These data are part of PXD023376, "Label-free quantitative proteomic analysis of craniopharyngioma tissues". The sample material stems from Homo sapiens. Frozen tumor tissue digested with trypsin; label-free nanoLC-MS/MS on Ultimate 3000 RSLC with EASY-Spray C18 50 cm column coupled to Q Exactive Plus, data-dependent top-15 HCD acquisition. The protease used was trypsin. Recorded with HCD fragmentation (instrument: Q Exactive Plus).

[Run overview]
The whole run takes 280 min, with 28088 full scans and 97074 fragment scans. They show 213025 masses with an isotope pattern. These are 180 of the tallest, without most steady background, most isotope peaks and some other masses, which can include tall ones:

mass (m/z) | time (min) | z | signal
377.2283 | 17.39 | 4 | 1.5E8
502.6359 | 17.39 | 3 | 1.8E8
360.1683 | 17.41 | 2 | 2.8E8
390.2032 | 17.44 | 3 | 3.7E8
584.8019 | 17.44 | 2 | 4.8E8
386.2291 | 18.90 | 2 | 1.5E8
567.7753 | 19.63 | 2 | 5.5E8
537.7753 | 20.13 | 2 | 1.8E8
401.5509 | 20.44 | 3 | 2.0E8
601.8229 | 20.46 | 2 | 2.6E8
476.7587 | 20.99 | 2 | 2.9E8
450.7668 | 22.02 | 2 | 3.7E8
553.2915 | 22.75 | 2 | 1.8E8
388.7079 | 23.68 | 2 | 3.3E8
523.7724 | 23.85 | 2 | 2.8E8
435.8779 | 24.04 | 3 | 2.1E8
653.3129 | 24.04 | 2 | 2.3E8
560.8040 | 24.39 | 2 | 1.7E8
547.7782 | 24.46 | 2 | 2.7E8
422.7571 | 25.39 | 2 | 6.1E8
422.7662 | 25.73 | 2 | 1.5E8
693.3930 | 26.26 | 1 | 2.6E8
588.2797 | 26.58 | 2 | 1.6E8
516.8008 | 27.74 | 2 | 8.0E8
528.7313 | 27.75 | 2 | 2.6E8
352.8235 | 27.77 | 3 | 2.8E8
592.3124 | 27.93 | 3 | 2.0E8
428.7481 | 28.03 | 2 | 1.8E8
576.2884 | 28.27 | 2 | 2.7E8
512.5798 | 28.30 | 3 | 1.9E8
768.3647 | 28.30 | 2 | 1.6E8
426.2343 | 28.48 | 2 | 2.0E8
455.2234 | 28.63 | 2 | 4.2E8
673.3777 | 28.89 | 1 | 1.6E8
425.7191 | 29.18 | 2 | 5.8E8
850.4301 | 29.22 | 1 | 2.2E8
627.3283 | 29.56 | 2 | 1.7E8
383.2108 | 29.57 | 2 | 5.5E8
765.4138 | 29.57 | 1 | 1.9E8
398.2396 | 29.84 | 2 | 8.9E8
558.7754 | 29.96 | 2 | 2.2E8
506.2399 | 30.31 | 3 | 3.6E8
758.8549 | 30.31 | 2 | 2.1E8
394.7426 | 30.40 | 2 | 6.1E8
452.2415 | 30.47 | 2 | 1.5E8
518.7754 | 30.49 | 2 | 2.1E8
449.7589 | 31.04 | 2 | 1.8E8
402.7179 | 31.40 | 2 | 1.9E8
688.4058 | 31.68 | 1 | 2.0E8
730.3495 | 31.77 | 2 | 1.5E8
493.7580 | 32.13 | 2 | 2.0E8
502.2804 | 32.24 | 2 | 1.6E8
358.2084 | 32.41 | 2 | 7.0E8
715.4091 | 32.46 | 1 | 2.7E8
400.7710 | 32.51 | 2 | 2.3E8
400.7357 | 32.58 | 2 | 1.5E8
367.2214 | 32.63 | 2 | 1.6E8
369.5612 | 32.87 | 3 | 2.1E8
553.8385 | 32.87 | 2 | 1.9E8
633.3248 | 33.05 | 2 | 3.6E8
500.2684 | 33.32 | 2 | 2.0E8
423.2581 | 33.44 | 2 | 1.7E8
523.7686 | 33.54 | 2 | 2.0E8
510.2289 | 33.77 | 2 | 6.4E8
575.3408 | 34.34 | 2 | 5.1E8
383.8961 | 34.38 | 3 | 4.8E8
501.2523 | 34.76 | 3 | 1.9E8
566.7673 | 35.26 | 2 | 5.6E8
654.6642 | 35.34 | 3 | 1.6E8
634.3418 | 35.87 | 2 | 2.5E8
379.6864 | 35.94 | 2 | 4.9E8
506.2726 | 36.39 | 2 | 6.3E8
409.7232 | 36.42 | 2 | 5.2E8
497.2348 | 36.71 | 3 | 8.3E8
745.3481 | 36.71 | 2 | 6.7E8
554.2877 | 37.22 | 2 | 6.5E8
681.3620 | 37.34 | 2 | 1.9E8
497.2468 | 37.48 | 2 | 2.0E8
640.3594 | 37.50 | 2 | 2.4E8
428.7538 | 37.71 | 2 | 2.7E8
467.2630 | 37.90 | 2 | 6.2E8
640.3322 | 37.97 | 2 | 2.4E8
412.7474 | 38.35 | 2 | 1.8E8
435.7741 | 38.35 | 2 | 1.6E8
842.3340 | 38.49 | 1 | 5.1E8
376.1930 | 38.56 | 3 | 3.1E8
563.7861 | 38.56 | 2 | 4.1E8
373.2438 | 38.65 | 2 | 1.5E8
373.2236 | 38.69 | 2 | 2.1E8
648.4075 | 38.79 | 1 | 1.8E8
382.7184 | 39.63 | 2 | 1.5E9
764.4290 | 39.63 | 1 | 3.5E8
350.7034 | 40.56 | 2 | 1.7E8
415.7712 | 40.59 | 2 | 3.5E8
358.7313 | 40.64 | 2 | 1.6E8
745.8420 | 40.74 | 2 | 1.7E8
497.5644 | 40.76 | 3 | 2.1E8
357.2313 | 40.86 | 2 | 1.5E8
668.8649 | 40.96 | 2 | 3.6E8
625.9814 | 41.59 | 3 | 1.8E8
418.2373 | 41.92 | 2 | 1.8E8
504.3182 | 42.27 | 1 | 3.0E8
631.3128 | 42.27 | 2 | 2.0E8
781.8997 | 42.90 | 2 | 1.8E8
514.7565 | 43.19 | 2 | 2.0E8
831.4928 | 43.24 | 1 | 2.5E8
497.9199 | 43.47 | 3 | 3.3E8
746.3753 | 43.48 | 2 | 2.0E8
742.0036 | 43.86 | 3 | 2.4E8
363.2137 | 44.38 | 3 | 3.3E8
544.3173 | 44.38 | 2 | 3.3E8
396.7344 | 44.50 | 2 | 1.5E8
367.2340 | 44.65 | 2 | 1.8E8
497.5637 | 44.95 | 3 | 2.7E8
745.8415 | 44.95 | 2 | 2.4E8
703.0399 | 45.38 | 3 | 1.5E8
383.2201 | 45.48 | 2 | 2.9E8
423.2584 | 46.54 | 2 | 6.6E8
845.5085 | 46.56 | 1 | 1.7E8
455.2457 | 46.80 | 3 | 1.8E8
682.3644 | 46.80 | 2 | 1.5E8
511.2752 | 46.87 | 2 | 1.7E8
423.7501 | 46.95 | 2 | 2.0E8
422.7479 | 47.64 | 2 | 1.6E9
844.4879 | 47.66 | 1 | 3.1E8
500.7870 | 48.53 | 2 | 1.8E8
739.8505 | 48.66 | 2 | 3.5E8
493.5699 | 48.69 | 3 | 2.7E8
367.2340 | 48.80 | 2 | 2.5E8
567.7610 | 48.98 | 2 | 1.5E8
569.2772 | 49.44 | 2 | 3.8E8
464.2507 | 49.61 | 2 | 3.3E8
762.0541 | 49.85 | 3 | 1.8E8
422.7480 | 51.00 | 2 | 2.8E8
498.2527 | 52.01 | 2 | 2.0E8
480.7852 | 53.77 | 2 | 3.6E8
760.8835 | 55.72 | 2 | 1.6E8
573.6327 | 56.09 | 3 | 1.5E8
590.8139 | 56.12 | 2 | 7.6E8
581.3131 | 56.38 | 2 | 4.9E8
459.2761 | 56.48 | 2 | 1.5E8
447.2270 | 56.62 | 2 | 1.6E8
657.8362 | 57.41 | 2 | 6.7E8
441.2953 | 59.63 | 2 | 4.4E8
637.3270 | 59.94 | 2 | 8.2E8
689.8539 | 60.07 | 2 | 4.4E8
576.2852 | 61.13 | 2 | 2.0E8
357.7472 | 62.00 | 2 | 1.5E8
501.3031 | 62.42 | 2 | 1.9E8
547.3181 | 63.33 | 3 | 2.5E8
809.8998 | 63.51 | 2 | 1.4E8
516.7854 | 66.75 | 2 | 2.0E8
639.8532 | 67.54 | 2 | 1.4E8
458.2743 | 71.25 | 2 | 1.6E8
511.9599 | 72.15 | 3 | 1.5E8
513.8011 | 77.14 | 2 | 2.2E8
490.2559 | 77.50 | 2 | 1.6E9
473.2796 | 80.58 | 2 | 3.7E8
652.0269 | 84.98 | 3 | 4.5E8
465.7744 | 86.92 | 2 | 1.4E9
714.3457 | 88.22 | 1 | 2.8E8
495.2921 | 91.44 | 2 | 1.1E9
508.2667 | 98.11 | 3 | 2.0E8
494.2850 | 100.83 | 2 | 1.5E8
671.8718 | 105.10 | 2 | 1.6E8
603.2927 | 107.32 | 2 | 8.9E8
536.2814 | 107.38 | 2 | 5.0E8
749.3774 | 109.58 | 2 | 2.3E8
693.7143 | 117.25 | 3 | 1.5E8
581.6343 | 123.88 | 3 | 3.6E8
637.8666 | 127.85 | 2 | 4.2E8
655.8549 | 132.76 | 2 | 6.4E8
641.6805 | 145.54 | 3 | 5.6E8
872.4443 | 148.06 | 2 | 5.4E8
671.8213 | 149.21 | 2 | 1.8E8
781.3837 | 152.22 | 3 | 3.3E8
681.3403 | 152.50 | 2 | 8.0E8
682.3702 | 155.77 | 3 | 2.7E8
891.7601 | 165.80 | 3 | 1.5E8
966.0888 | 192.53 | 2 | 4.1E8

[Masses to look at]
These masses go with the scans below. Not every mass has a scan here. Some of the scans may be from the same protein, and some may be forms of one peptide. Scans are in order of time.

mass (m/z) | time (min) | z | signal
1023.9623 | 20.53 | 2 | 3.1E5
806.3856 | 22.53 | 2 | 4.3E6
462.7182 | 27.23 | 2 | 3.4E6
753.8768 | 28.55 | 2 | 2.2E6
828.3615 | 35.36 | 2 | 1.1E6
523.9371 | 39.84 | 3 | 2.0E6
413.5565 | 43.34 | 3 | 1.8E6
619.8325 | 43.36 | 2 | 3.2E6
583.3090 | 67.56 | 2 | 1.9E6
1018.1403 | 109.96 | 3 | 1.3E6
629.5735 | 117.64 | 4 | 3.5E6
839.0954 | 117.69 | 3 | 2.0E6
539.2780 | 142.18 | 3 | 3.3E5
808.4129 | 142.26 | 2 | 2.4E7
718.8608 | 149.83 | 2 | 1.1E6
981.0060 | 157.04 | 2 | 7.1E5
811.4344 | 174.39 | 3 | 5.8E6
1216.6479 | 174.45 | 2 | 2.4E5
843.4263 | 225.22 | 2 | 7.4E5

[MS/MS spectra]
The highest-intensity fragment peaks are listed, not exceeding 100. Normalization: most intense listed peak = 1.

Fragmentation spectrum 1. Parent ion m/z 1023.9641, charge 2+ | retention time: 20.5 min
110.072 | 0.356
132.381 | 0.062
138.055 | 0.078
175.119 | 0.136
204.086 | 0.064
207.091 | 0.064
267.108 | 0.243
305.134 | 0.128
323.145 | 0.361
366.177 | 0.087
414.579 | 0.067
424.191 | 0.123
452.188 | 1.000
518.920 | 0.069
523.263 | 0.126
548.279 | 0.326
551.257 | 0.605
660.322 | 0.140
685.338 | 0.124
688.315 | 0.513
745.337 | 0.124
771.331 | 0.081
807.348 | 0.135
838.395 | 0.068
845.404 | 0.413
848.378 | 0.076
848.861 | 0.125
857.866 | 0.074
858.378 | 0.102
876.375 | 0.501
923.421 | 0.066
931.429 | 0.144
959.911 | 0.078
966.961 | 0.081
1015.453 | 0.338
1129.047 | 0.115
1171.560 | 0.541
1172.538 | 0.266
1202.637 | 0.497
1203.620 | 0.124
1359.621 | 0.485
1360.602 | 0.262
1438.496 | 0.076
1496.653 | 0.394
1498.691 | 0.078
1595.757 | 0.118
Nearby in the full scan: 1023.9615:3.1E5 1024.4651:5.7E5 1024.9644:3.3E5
Best match: GQHEVHGMP[+15.9949]SANTHNTWK
Estimated confidence: medium, 80%
Close rivals: GQHEVHGMPSANTH[+15.9949]NTWK (very low, 10%); GQHEVHGM[+15.9949]PSANTHNTWK (very low, 10%)
Localization is not certain.
Protein: Stromal cell-derived factor 2-like protein 1 (SDF2L1, Q9HCN8)
Peaks accounted for, taking the likeliest candidate: 110.072 -> Imm-H; 267.108 -> int HE; 305.134 -> b3-H2O; 323.145 -> b3; 366.177 -> int HEV; 424.191 -> a4; 452.188 -> b4; 523.263 -> a5; 548.279 -> y4; 551.257 -> b5; 660.322 -> a6; 685.338 -> y5; 688.315 -> b6; 745.337 -> b7; 807.348 -> b15++; 848.378 -> a8; 848.861 -> b16-H2O++; 857.866 -> b16++; 858.378 -> b8-H2O; 876.375 -> b8; 931.429 -> y16++; 1015.453 -> p-NH3++; 1171.560 -> y10; 1359.621 -> y12; 1496.653 -> y13; 1595.757 -> y14

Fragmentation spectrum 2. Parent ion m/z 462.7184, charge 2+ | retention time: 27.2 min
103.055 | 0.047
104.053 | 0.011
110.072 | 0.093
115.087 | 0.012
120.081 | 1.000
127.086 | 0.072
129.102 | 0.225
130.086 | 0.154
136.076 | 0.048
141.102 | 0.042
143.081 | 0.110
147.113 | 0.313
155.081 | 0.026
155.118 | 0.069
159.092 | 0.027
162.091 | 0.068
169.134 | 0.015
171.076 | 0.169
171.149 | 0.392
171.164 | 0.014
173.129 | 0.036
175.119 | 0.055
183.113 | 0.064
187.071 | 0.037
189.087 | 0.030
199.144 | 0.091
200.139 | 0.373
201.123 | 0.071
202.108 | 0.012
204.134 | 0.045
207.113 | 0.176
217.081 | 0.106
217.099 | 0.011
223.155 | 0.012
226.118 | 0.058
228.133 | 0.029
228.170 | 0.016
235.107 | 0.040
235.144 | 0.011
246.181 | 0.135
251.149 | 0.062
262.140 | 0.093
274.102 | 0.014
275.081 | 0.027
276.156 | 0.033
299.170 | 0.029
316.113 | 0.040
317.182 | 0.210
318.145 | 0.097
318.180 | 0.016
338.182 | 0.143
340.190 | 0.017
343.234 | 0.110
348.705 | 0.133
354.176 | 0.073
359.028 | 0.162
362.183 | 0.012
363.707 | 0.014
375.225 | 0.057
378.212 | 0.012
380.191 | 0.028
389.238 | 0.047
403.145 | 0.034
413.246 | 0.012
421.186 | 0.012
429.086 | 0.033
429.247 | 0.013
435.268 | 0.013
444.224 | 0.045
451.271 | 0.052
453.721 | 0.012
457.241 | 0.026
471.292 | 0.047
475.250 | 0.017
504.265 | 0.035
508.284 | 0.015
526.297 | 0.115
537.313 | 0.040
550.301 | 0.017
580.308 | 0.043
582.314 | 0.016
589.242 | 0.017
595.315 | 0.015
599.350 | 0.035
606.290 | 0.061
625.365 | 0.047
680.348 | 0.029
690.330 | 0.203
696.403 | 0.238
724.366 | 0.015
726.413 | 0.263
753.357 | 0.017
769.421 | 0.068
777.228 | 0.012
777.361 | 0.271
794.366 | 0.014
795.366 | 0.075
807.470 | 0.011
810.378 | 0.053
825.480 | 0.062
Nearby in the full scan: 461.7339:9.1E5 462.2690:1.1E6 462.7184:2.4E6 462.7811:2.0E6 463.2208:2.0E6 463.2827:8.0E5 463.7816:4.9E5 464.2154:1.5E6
Best match: FSGEELDK
Estimated confidence: high, 99%
Protein: Alpha-2-macroglobulin receptor-associated protein (LRPAP1, P30533)
Peaks accounted for: 120.081 -> Imm-F; 129.102 -> y1-H2O; 130.086 -> y1-NH3; 147.113 -> y1; 207.113 -> a2; 217.099 -> b2-H2O; 235.107 -> b2; 262.140 -> y2; 274.102 -> int SGE; 316.113 -> int GEE; 375.225 -> y3; 403.145 -> int SGEE; 504.265 -> y4; 690.330 -> y6; 777.361 -> y7
Probably co-isolated: VVTVHLEK, 2+, precursor 462.78. Ions: 199.144 -> b2; 276.156 -> y2; 389.238 -> y3; 526.297 -> y4; 625.365 -> y5; 726.413 -> y6; 825.480 -> y7

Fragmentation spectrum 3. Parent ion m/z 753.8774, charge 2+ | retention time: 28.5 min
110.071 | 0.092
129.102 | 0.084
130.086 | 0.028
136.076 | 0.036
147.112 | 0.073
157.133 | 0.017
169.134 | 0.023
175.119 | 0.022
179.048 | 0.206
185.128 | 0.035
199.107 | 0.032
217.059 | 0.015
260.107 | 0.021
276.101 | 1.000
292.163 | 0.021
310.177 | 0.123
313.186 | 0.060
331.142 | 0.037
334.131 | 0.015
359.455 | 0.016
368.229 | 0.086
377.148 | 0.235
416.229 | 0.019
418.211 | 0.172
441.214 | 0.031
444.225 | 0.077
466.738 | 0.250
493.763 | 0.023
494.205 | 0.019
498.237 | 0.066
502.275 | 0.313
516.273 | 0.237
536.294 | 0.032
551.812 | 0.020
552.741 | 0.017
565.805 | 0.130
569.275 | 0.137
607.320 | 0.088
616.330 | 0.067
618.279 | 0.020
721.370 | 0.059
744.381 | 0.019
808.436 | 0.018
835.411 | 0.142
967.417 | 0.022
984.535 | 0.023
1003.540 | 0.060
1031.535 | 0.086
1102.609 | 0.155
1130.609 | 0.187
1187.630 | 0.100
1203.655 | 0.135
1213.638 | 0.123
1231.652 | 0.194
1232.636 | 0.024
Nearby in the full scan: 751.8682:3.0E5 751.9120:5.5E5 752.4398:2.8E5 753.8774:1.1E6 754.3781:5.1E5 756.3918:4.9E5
Best match: RELHGQNPVVTPC[+57.0215]
Estimated confidence: high, 99%
Protein: Cleavage and polyadenylation specificity factor subunit 6 (CPSF6, Q16630)
Peaks accounted for: 110.071 -> Imm-H; 179.048 -> y1; 199.107 -> int TP; 276.101 -> y2; 377.148 -> y3; 418.211 -> b7++; 466.738 -> b8++; 516.273 -> b9++; 536.294 -> b4; 565.805 -> b10++; 607.320 -> b11-H2O++; 616.330 -> b11++; 721.370 -> b6; 835.411 -> b7; 1003.540 -> a9; 1031.535 -> b9; 1102.609 -> a10; 1130.609 -> b10; 1203.655 -> a11; 1213.638 -> b11-H2O; 1231.652 -> b11

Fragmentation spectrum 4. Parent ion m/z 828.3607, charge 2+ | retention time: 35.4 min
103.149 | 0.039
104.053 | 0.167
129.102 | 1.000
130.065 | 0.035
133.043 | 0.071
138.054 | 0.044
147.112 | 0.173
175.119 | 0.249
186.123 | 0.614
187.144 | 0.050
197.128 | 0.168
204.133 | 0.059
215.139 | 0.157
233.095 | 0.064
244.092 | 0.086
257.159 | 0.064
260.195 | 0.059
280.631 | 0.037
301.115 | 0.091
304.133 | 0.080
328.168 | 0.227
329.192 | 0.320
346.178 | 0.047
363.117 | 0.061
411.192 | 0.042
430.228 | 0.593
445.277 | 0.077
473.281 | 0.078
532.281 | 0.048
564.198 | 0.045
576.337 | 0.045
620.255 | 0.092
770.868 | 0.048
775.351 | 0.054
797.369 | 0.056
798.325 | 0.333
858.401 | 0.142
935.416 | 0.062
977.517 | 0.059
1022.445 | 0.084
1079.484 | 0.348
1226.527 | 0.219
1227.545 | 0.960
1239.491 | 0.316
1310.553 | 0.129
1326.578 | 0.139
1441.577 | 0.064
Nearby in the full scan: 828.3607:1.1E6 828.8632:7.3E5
Best match: ITMAC[+57.0215]GSC[+57.0215]SNENALK
Estimated confidence: high, 99%
Protein: 4-aminobutyrate aminotransferase, mitochondrial (ABAT, P80404)
Peaks accounted for: 104.053 -> Imm-M; 129.102 -> y1-H2O; 133.043 -> Imm-C(cam); 147.112 -> y1; 187.144 -> a2; 197.128 -> b2-H2O; 215.139 -> b2; 260.195 -> y2; 304.133 -> int TMA; 328.168 -> b3-H2O; 346.178 -> b3; 363.117 -> int MAC[+57.0215]; 445.277 -> y4; 620.255 -> y11++; 935.416 -> y8; 1022.445 -> y9; 1079.484 -> y10; 1239.491 -> y11; 1310.553 -> y12; 1441.577 -> y13

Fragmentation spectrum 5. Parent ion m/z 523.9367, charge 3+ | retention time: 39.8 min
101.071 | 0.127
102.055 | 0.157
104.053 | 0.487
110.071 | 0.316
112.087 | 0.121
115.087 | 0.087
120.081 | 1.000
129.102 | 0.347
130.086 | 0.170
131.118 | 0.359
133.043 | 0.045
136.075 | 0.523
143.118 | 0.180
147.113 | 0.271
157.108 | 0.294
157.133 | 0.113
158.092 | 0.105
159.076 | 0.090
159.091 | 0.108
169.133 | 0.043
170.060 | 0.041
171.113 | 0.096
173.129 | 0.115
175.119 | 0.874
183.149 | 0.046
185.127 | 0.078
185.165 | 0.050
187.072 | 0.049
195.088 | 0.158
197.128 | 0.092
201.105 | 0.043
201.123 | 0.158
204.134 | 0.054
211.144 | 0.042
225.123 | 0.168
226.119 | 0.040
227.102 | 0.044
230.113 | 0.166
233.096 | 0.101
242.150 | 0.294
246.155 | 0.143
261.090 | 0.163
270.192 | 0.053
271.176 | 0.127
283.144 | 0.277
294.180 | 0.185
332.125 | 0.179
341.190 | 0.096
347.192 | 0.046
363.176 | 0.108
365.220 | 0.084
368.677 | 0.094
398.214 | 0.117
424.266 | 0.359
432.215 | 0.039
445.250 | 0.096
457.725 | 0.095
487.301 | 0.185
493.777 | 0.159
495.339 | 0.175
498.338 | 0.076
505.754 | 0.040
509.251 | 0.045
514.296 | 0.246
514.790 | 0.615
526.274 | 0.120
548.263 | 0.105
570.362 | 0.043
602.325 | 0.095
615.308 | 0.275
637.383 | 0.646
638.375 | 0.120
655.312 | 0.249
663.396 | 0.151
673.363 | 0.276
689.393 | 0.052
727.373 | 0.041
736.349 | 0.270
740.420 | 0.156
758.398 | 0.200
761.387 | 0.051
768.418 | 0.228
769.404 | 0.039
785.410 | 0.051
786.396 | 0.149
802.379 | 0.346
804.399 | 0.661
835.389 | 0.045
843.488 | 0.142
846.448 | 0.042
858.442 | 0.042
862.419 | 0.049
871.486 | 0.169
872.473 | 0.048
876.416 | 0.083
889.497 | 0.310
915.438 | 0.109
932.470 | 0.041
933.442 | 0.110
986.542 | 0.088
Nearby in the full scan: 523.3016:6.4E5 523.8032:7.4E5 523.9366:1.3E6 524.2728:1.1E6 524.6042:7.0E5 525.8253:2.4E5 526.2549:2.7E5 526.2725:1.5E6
Best match: RLPGVNMFEQGHGK
Estimated confidence: high, 99%
Protein: Membrane-bound transcription factor site-1 protease (MBTPS1, Q14703)
Peaks accounted for: 101.071 -> Imm-Q; 102.055 -> Imm-E; 104.053 -> Imm-M; 110.071 -> Imm-H; 112.087 -> Imm-R-NH3; 120.081 -> Imm-F; 129.102 -> y1-H2O; 130.086 -> y1-NH3; 147.113 -> y1; 175.119 -> b3-H2O++; 204.134 -> y2; 270.192 -> b2; 341.190 -> y3; 398.214 -> y4; 424.266 -> b4; 509.251 -> y5-NH3; 526.274 -> y5; 615.308 -> b11++; 637.383 -> b6; 655.312 -> y6; 740.420 -> a7; 768.418 -> b7; 802.379 -> y7
Probably co-isolated: RPMYPILR, 2+, precursor 523.30. Ions: 498.338 -> y4; 548.263 -> b4; 758.398 -> b6; 871.486 -> b7; 889.497 -> y7

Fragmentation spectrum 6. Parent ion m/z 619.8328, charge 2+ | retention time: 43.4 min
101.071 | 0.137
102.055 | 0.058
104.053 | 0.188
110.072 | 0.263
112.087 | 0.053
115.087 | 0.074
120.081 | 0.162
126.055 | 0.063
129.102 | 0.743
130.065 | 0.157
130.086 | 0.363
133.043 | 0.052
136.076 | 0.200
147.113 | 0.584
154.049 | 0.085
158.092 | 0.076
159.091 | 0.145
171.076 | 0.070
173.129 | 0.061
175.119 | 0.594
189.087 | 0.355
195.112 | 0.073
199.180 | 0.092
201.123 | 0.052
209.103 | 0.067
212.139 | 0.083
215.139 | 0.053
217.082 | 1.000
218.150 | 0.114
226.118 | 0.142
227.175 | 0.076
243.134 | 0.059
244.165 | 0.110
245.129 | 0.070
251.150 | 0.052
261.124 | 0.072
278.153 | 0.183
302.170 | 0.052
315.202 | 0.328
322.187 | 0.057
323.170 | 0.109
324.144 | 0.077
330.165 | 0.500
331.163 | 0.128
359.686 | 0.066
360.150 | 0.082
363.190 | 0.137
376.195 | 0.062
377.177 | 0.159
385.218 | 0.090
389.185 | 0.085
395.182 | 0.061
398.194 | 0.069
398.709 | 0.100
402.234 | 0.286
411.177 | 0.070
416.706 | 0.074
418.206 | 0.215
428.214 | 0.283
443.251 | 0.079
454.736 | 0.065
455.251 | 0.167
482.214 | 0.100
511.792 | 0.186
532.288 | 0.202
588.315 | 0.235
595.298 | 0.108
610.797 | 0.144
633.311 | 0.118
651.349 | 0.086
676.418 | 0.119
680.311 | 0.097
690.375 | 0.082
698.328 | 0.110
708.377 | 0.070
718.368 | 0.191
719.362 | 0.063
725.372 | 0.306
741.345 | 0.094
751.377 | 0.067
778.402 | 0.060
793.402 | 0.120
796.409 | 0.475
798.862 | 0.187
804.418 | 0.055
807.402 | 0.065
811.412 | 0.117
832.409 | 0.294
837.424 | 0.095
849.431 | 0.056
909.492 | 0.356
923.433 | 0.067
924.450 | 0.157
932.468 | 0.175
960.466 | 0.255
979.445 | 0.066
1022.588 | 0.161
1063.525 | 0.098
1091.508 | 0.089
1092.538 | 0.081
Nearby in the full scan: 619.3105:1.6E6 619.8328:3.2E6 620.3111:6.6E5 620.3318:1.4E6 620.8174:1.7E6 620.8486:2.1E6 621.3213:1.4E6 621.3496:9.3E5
Best match: SEILAHWSPAK
Estimated confidence: high, 99%
Protein: Apolipoprotein B-100 (APOB, P04114)
Peaks accounted for: 102.055 -> Imm-E; 110.072 -> Imm-H; 129.102 -> y1-H2O; 130.086 -> y1-NH3; 147.113 -> y1; 159.091 -> Imm-W; 189.087 -> a2; 199.180 -> int IL-CO; 201.123 -> y2-NH3; 209.103 -> int AH; 215.139 -> int EI-CO; 217.082 -> b2; 218.150 -> y2; 227.175 -> int IL; 243.134 -> int EI; 302.170 -> a3; 315.202 -> y3; 322.187 -> int LAH; 324.144 -> int HW; 330.165 -> b3; 363.190 -> y6++; 395.182 -> int AHW; 398.709 -> y7++; 402.234 -> y4; 411.177 -> int HWS; 443.251 -> b4; 455.251 -> y8++; 482.214 -> int AHWS; 511.792 -> y9++; 588.315 -> y5; 651.349 -> b6; 725.372 -> y6; 778.402 -> y7-H2O; 796.409 -> y7; 837.424 -> b7; 909.492 -> y8; 924.450 -> b8; 1092.538 -> b10

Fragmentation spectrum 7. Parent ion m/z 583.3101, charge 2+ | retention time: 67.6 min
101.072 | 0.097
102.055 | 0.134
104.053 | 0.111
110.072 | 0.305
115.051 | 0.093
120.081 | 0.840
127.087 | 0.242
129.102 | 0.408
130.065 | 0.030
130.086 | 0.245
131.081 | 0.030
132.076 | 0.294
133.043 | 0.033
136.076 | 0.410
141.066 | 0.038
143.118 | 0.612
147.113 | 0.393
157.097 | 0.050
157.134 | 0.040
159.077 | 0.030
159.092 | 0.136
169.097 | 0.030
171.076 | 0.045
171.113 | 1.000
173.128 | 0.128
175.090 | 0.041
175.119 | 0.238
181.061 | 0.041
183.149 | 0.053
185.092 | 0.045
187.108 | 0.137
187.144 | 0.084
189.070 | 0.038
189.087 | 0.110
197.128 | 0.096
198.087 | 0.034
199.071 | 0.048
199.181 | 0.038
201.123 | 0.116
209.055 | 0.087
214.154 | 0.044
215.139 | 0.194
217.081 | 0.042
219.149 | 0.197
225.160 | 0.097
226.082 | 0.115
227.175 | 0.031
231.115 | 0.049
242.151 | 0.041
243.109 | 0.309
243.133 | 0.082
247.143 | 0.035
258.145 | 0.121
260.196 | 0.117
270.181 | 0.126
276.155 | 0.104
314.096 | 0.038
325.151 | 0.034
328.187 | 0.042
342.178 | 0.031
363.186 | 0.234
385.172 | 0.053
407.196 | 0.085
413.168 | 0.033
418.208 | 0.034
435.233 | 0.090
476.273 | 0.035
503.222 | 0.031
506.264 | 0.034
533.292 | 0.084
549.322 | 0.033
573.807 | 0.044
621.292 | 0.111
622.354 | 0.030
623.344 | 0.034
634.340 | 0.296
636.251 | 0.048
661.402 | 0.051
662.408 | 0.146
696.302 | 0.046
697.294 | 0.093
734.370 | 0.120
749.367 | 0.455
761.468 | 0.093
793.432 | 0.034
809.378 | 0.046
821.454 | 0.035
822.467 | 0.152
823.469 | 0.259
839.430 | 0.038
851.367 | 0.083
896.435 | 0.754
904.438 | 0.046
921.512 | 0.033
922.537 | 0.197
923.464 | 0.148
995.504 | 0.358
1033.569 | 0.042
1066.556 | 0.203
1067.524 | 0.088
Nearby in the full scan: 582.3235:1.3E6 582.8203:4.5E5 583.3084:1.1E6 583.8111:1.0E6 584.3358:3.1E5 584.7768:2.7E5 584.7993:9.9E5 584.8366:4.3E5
Best match: VAVFDTGLSEK
Estimated confidence: high, 99%
Protein: Membrane-bound transcription factor site-1 protease (MBTPS1, Q14703)
Peaks accounted for: 102.055 -> Imm-E; 120.081 -> Imm-F; 129.102 -> y1-H2O; 130.086 -> y1-NH3; 131.081 -> int TG-CO; 141.066 -> int TG-H2O; 143.118 -> a2; 147.113 -> y1; 159.077 -> int TG; 171.113 -> b2; 173.128 -> int LS-CO; 189.087 -> int DT-CO; 199.071 -> int DT-H2O; 201.123 -> int LS; 217.081 -> int DT; 219.149 -> int VF-CO; 247.143 -> int VF; 258.145 -> y2-H2O; 270.181 -> b3; 276.155 -> y2; 363.186 -> y3; 476.273 -> y4; 533.292 -> y5; 634.340 -> y6; 749.367 -> y7; 896.435 -> y8; 995.504 -> y9

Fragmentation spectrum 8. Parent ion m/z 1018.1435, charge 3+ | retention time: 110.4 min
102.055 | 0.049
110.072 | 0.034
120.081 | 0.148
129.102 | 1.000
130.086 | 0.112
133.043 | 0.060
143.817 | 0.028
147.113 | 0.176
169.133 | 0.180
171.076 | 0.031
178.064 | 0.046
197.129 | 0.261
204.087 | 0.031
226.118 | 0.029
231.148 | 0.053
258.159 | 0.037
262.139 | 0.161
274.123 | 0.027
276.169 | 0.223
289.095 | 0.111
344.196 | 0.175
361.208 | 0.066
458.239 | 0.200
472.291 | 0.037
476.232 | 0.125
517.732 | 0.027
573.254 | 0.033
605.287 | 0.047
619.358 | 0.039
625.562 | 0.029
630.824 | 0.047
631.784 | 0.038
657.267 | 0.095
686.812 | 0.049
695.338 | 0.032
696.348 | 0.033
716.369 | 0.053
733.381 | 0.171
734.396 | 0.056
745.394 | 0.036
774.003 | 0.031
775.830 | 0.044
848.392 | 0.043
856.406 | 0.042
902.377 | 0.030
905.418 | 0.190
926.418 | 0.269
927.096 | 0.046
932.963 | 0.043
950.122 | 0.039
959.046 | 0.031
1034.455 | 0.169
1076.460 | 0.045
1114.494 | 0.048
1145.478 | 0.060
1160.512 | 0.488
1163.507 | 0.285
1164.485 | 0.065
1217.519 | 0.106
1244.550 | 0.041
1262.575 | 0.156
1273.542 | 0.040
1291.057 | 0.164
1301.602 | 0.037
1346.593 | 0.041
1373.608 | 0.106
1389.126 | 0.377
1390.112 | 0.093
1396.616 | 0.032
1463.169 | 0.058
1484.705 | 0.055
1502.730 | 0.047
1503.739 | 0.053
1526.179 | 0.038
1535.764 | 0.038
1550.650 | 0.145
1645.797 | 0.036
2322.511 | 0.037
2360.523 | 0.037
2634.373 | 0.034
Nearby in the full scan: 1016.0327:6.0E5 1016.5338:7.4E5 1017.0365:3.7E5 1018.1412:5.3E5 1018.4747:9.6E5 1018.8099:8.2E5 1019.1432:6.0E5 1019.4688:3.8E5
Best match: KFPVFNPATEEELC[+57.0215]QVEEGDKEDVDK
Estimated confidence: high, 99%
Protein: Aldehyde dehydrogenase 1A1 (ALDH1A1, P00352)
Peaks accounted for: 102.055 -> Imm-E; 120.081 -> Imm-F; 129.102 -> y1-H2O; 130.086 -> y1-NH3; 133.043 -> Imm-C(cam); 147.113 -> y1; 169.133 -> int PV-CO; 197.129 -> int PV; 258.159 -> b2-H2O; 262.139 -> y2; 274.123 -> int LC[+57.0215]; 276.169 -> b2; 289.095 -> int C[+57.0215]Q; 344.196 -> int FPV; 361.208 -> y3; 458.239 -> int PVFN; 472.291 -> b4; 476.232 -> y4; 517.732 -> y9++; 573.254 -> y10-H2O++; 605.287 -> y5; 619.358 -> b5; 630.824 -> b11++; 631.784 -> y11++; 657.267 -> int PATEEE; 686.812 -> b12-NH3++; 695.338 -> b12++; 716.369 -> b6-NH3; 733.381 -> y6; 775.830 -> y13++; 848.392 -> y7; 905.418 -> y8; 926.418 -> y24+++; 1034.455 -> y9; 1076.460 -> y18++; 1145.478 -> y10-H2O; 1160.512 -> b20++; 1163.507 -> y10; 1217.519 -> y21++; 1244.550 -> y11-H2O; 1262.575 -> y11; 1291.057 -> y22++; 1346.593 -> b23++; 1373.608 -> y12-NH3; 1389.126 -> y24++; 1502.730 -> b13; 1503.739 -> b13 isotope; 1550.650 -> y13

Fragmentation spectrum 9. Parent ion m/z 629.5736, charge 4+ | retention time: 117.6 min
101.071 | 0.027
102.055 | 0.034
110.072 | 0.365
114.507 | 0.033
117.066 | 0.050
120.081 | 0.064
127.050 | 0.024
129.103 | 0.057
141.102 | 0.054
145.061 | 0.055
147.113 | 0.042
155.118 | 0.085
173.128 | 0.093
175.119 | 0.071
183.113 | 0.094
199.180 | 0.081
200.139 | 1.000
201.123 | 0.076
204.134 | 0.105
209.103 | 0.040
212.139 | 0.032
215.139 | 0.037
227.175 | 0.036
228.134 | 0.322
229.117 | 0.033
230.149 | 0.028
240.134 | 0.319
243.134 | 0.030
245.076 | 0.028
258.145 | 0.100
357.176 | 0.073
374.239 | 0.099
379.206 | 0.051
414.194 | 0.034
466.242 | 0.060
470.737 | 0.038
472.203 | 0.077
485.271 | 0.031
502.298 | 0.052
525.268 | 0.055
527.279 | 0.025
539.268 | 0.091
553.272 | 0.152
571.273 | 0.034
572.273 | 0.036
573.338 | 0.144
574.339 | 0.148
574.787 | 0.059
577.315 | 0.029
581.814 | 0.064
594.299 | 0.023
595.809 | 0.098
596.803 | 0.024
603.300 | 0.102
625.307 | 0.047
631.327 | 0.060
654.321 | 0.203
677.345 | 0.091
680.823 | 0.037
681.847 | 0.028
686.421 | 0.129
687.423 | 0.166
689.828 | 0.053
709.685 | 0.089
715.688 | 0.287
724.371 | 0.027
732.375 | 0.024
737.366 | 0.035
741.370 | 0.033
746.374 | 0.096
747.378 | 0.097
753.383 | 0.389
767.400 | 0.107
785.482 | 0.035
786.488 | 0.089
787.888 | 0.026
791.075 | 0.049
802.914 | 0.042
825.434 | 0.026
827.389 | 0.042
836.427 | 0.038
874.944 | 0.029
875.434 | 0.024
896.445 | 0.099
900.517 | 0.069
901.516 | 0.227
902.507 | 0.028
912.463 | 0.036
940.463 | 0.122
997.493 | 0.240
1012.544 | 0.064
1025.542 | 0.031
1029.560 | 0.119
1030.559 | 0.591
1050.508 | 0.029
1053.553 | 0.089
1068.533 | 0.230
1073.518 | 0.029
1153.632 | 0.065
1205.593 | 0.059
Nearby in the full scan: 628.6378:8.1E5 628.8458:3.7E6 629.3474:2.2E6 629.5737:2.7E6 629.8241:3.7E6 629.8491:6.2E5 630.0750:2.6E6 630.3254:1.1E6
Best match: GSILDAMRPQQLHATEITSSGFR
Estimated confidence: high, 99%
Protein: von Willebrand factor A domain-containing protein 1 (VWA1, Q6PCB0)
Peaks accounted for: 101.071 -> Imm-Q; 102.055 -> Imm-E; 110.072 -> Imm-H; 117.066 -> a2; 120.081 -> Imm-F; 127.050 -> b2-H2O; 145.061 -> b2; 175.119 -> y1; 230.149 -> a3; 240.134 -> b3-H2O; 258.145 -> b3; 379.206 -> y3; 466.242 -> y4; 553.272 -> y5; 594.299 -> y11-H2O++; 603.300 -> y11++; 654.321 -> y6; 677.345 -> y18+++; 715.688 -> y19+++; 724.371 -> b13++; 753.383 -> y20+++; 767.400 -> y7; 791.075 -> y21+++; 836.427 -> y15++; 874.944 -> b16++; 896.445 -> y8; 997.493 -> y9; 1068.533 -> y10; 1205.593 -> y11

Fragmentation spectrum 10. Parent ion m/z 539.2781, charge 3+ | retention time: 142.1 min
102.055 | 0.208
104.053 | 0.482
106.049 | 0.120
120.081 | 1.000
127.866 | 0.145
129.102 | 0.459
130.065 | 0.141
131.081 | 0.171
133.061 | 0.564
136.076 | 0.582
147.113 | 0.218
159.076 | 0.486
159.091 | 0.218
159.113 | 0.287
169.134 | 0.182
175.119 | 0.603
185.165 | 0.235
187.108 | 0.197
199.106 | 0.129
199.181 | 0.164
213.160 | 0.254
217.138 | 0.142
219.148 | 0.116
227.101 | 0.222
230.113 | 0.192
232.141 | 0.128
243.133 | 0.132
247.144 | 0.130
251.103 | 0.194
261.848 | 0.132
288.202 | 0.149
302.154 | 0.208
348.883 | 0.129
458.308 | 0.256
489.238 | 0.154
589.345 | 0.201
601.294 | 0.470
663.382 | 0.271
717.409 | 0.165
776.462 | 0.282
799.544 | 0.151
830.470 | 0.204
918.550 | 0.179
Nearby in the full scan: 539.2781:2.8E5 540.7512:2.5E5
Best match: IMGIPEEEQMGLLR
Estimated confidence: high, 99%
Protein: Myosin-9 (MYH9, P35579)
Peaks accounted for: 102.055 -> Imm-E; 104.053 -> Imm-M; 175.119 -> y1; 217.138 -> a2; 288.202 -> y2; 302.154 -> b3; 458.308 -> y4; 589.345 -> y5; 601.294 -> y10++; 717.409 -> y6

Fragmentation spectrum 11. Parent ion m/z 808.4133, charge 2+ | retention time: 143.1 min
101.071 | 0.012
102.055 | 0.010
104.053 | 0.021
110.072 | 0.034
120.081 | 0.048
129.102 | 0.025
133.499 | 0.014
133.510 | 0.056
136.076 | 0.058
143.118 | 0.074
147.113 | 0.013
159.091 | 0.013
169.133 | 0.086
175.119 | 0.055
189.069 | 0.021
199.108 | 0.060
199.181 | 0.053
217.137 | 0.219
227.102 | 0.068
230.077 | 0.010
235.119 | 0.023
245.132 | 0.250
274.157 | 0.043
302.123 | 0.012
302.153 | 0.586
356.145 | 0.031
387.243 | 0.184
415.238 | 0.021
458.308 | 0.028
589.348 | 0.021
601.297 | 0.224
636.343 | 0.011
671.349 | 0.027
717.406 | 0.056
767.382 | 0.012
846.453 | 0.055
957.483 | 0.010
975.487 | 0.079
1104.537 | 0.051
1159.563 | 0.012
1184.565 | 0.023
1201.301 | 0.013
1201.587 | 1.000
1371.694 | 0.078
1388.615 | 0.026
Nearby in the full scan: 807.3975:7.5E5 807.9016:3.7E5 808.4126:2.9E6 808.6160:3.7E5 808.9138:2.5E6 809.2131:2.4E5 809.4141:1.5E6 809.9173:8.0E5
The same neutral mass as scan 10, in a different charge state. Shared peaks include that scan's b3, y1, y4, y5, y6 and y10++.
Best match: IMGIPEEEQMGLLR
Estimated confidence: high, 99%
Protein: Myosin-9 (MYH9, P35579)
Peaks accounted for: 101.071 -> Imm-Q; 102.055 -> Imm-E; 104.053 -> Imm-M; 175.119 -> y1; 189.069 -> int MG; 199.108 -> int PE-CO; 217.137 -> a2; 227.102 -> int PE; 245.132 -> b2; 274.157 -> a3; 302.153 -> b3; 356.145 -> int PEE; 387.243 -> a4; 415.238 -> b4; 458.308 -> y4; 589.348 -> y5; 601.297 -> y10++; 717.406 -> y6; 846.453 -> y7; 957.483 -> y8-H2O; 975.487 -> y8; 1104.537 -> y9; 1184.565 -> y10-NH3; 1201.587 -> y10; 1371.694 -> y12

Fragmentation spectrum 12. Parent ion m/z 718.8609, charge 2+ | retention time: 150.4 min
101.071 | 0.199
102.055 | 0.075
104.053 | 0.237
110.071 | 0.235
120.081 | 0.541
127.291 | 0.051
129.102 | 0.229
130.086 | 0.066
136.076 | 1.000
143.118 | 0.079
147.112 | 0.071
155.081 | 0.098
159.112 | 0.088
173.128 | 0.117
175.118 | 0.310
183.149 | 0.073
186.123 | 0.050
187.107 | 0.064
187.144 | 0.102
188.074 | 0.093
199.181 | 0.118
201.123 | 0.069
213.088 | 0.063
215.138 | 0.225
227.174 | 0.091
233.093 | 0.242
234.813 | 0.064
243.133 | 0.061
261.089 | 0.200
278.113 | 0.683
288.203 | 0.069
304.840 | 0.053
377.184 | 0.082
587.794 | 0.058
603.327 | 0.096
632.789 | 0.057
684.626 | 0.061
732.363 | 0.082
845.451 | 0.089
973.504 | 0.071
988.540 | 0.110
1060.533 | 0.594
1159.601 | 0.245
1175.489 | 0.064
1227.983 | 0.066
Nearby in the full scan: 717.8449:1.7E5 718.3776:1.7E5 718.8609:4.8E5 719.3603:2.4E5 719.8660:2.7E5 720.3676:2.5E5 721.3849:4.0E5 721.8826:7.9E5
Best match: YNVSQLEEWLR
Estimated confidence: high, 99%
Protein: Unconventional myosin-Va (MYO5A, Q9Y4I1)
Peaks accounted for: 101.071 -> Imm-Q; 102.055 -> Imm-E; 136.076 -> Imm-Y; 159.112 -> int VS-CO; 175.118 -> y1; 187.107 -> int VS; 215.138 -> int LE-CO; 243.133 -> int LE; 261.089 -> b2-NH3; 278.113 -> b2; 288.203 -> y2; 377.184 -> b3; 603.327 -> y4; 732.363 -> y5; 845.451 -> y6; 973.504 -> y7; 1060.533 -> y8; 1159.601 -> y9

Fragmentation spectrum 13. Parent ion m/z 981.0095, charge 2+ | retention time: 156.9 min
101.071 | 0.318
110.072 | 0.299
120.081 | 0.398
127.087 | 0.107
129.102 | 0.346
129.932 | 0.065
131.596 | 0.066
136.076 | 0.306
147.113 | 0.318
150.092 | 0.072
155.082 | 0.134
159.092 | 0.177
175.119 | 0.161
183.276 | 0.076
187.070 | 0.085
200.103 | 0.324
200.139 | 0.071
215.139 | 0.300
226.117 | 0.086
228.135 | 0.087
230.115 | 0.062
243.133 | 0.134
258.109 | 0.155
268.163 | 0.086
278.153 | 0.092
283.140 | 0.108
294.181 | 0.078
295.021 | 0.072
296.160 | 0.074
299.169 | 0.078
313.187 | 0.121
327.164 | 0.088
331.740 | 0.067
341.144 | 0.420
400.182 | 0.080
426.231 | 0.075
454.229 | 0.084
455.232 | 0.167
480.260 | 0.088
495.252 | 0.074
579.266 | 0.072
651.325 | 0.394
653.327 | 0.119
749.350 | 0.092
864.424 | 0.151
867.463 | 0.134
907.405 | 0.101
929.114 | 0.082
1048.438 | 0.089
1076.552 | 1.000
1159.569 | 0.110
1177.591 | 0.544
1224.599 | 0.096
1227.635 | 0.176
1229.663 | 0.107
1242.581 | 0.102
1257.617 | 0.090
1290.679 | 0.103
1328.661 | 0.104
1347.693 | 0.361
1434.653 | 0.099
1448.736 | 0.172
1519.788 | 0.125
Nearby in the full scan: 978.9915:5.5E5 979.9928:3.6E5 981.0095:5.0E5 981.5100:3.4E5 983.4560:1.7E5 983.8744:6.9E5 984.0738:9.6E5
Best match: ELAQATGLTPTQVGNWFK
Estimated confidence: high, 99%
Protein: Homeobox protein SIX6 (SIX6, O95475) (or a close relative)
Peaks accounted for: 101.071 -> Imm-Q; 120.081 -> Imm-F; 129.102 -> y1-H2O; 147.113 -> y1; 159.092 -> Imm-W; 200.103 -> int AQ; 200.139 -> int QV-CO; 215.139 -> a2; 228.135 -> int QV; 230.115 -> int TQ; 243.133 -> b2; 294.181 -> y2; 296.160 -> b3-H2O; 313.187 -> int LAQ; 327.164 -> int PTQ; 426.231 -> int PTQV; 480.260 -> y3; 495.252 -> b5-H2O; 651.325 -> y5; 653.327 -> b7-H2O; 867.463 -> b9-H2O; 1076.552 -> y9; 1177.591 -> y10; 1290.679 -> y11; 1347.693 -> y12; 1448.736 -> y13; 1519.788 -> y14

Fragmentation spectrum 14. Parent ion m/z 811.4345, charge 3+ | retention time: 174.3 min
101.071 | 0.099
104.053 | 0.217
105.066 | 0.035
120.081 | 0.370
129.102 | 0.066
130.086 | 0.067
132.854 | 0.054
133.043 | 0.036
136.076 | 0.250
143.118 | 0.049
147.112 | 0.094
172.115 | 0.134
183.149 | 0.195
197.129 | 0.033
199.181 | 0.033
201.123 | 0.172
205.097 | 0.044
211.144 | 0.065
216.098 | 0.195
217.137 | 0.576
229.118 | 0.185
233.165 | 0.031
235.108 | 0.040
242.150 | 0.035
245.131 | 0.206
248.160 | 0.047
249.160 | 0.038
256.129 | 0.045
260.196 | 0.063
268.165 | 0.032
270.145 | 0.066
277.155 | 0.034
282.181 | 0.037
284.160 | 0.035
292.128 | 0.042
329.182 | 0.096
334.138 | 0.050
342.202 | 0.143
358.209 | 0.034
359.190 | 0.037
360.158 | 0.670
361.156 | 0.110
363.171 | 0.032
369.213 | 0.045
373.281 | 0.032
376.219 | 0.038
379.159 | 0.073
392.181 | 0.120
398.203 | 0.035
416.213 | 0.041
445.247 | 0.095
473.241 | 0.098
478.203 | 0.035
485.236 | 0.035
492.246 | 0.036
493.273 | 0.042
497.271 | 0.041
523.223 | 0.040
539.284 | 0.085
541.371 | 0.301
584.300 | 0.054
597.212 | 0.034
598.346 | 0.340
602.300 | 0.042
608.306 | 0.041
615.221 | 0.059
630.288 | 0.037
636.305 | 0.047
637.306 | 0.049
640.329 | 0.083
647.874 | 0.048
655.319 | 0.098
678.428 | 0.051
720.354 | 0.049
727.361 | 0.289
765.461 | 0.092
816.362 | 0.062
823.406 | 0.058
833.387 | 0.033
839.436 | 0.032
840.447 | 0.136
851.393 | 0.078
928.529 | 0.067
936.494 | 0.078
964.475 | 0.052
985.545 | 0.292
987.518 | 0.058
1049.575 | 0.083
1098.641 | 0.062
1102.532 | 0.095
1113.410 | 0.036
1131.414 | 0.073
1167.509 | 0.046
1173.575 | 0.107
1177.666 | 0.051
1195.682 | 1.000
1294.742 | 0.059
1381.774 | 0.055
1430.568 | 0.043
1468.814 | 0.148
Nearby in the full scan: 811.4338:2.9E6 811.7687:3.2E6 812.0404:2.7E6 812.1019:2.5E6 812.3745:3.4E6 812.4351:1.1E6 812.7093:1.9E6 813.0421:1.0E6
Best match: MLDLYSQISSVPIGYSHPALLK
Estimated confidence: high, 99%
Protein: 4-aminobutyrate aminotransferase, mitochondrial (ABAT, P80404)
Peaks accounted for: 101.071 -> Imm-Q; 104.053 -> Imm-M; 129.102 -> y1-H2O; 130.086 -> y1-NH3; 136.076 -> Imm-Y; 147.112 -> y1; 183.149 -> int PI-CO; 197.129 -> int VP; 201.123 -> int IS; 211.144 -> int PI; 216.098 -> int SQ; 217.137 -> a2; 229.118 -> int LD; 242.150 -> int QI; 245.131 -> b2; 249.160 -> int LY-CO; 260.196 -> y2; 268.165 -> int PIG; 277.155 -> int LY; 282.181 -> int PAL; 284.160 -> int SVP; 329.182 -> int SQI; 342.202 -> int LDL; 360.158 -> b3; 373.281 -> y3; 379.159 -> int YSQ; 392.181 -> int DLY; 416.213 -> int SQIS; 445.247 -> a4; 473.241 -> b4; 492.246 -> int LYSQ; 493.273 -> y9++; 541.371 -> y5; 598.346 -> y11++; 608.306 -> a5; 636.305 -> b5; 647.874 -> y12++; 655.319 -> int PIGYSH; 678.428 -> y6; 765.461 -> y7; 823.406 -> a7; 833.387 -> b7-H2O; 851.393 -> b7; 928.529 -> y8; 964.475 -> b8; 985.545 -> y9; 1177.666 -> y11-H2O; 1195.682 -> y11; 1294.742 -> y12; 1381.774 -> y13; 1468.814 -> y14

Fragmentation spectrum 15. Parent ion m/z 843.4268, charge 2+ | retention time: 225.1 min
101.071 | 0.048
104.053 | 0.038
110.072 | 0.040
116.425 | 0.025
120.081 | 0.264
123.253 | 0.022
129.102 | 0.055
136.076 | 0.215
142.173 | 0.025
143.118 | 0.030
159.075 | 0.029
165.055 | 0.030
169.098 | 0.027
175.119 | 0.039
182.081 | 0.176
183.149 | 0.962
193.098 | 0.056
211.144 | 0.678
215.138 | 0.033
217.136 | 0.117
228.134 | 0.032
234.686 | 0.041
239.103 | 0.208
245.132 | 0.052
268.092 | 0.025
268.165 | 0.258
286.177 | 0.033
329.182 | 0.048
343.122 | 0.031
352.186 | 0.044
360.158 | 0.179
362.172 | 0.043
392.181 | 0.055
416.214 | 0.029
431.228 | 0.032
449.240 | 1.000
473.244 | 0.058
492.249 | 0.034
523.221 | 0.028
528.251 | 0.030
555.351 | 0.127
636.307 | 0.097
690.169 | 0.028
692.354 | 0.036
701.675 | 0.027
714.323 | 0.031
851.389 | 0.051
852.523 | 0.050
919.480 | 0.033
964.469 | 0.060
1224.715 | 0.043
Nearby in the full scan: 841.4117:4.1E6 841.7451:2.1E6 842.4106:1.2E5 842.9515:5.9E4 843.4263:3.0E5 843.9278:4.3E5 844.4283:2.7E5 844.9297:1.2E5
Against scan 14, the neutral mass is about 746.44 Da lighter. Shared peaks include scan 14's b2, b3, b4, b5, b7 and b8. Shifted by that mass: that scan's y8 to 182.081 (y1 here), y9 to 239.103 (y2 here), y11 to 449.240 (y4 here).
Best match: MLDLYSQISSVPIGY
Estimated confidence: high, 99%
Protein: 4-aminobutyrate aminotransferase, mitochondrial (ABAT, P80404)
Peaks accounted for: 101.071 -> Imm-Q; 104.053 -> Imm-M; 136.076 -> Imm-Y; 182.081 -> y1; 217.136 -> a2; 239.103 -> y2; 245.132 -> b2; 268.165 -> int PIG; 329.182 -> int SQI; 352.186 -> y3; 360.158 -> b3; 392.181 -> int DLY; 416.214 -> int SQIS; 431.228 -> y4-H2O; 449.240 -> y4; 473.244 -> b4; 492.249 -> int LYSQ; 636.307 -> b5; 851.389 -> b7; 964.469 -> b8

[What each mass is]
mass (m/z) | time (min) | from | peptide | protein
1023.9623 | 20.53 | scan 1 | GQHEVHGMP[+15.9949]SANTHNTWK (site uncertain) | SDF2L1
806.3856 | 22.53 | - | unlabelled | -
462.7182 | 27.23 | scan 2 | FSGEELDK | LRPAP1
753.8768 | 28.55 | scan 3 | RELHGQNPVVTPC[+57.0215] | CPSF6
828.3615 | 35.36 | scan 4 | ITMAC[+57.0215]GSC[+57.0215]SNENALK | ABAT
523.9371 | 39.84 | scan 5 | RLPGVNMFEQGHGK | MBTPS1
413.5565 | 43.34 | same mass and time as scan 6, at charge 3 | SEILAHWSPAK | APOB
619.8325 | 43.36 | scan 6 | SEILAHWSPAK | APOB
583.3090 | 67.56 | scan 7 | VAVFDTGLSEK | MBTPS1
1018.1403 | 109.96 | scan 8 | KFPVFNPATEEELC[+57.0215]QVEEGDKEDVDK | ALDH1A1
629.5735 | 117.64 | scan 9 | GSILDAMRPQQLHATEITSSGFR | VWA1
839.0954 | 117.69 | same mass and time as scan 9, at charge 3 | GSILDAMRPQQLHATEITSSGFR | VWA1
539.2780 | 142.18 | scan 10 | IMGIPEEEQMGLLR | MYH9
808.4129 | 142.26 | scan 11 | IMGIPEEEQMGLLR | MYH9
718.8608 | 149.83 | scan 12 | YNVSQLEEWLR | MYO5A
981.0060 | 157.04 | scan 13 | ELAQATGLTPTQVGNWFK | SIX6 (or a close relative)
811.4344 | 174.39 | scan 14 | MLDLYSQISSVPIGYSHPALLK | ABAT
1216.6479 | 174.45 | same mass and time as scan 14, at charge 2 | MLDLYSQISSVPIGYSHPALLK | ABAT
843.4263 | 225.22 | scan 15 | MLDLYSQISSVPIGY | ABAT

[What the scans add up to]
- Scans 4, 14 and 15: 3 peptides of 4-aminobutyrate aminotransferase, mitochondrial (ABAT, P80404). These scans cover residues 93-114 and 159-173 of its 500 residues.
- Scans 5 and 7: 2 peptides of Membrane-bound transcription factor site-1 protease (MBTPS1, Q14703). These scans cover residues 214-224 and 452-465 of its 1052 residues.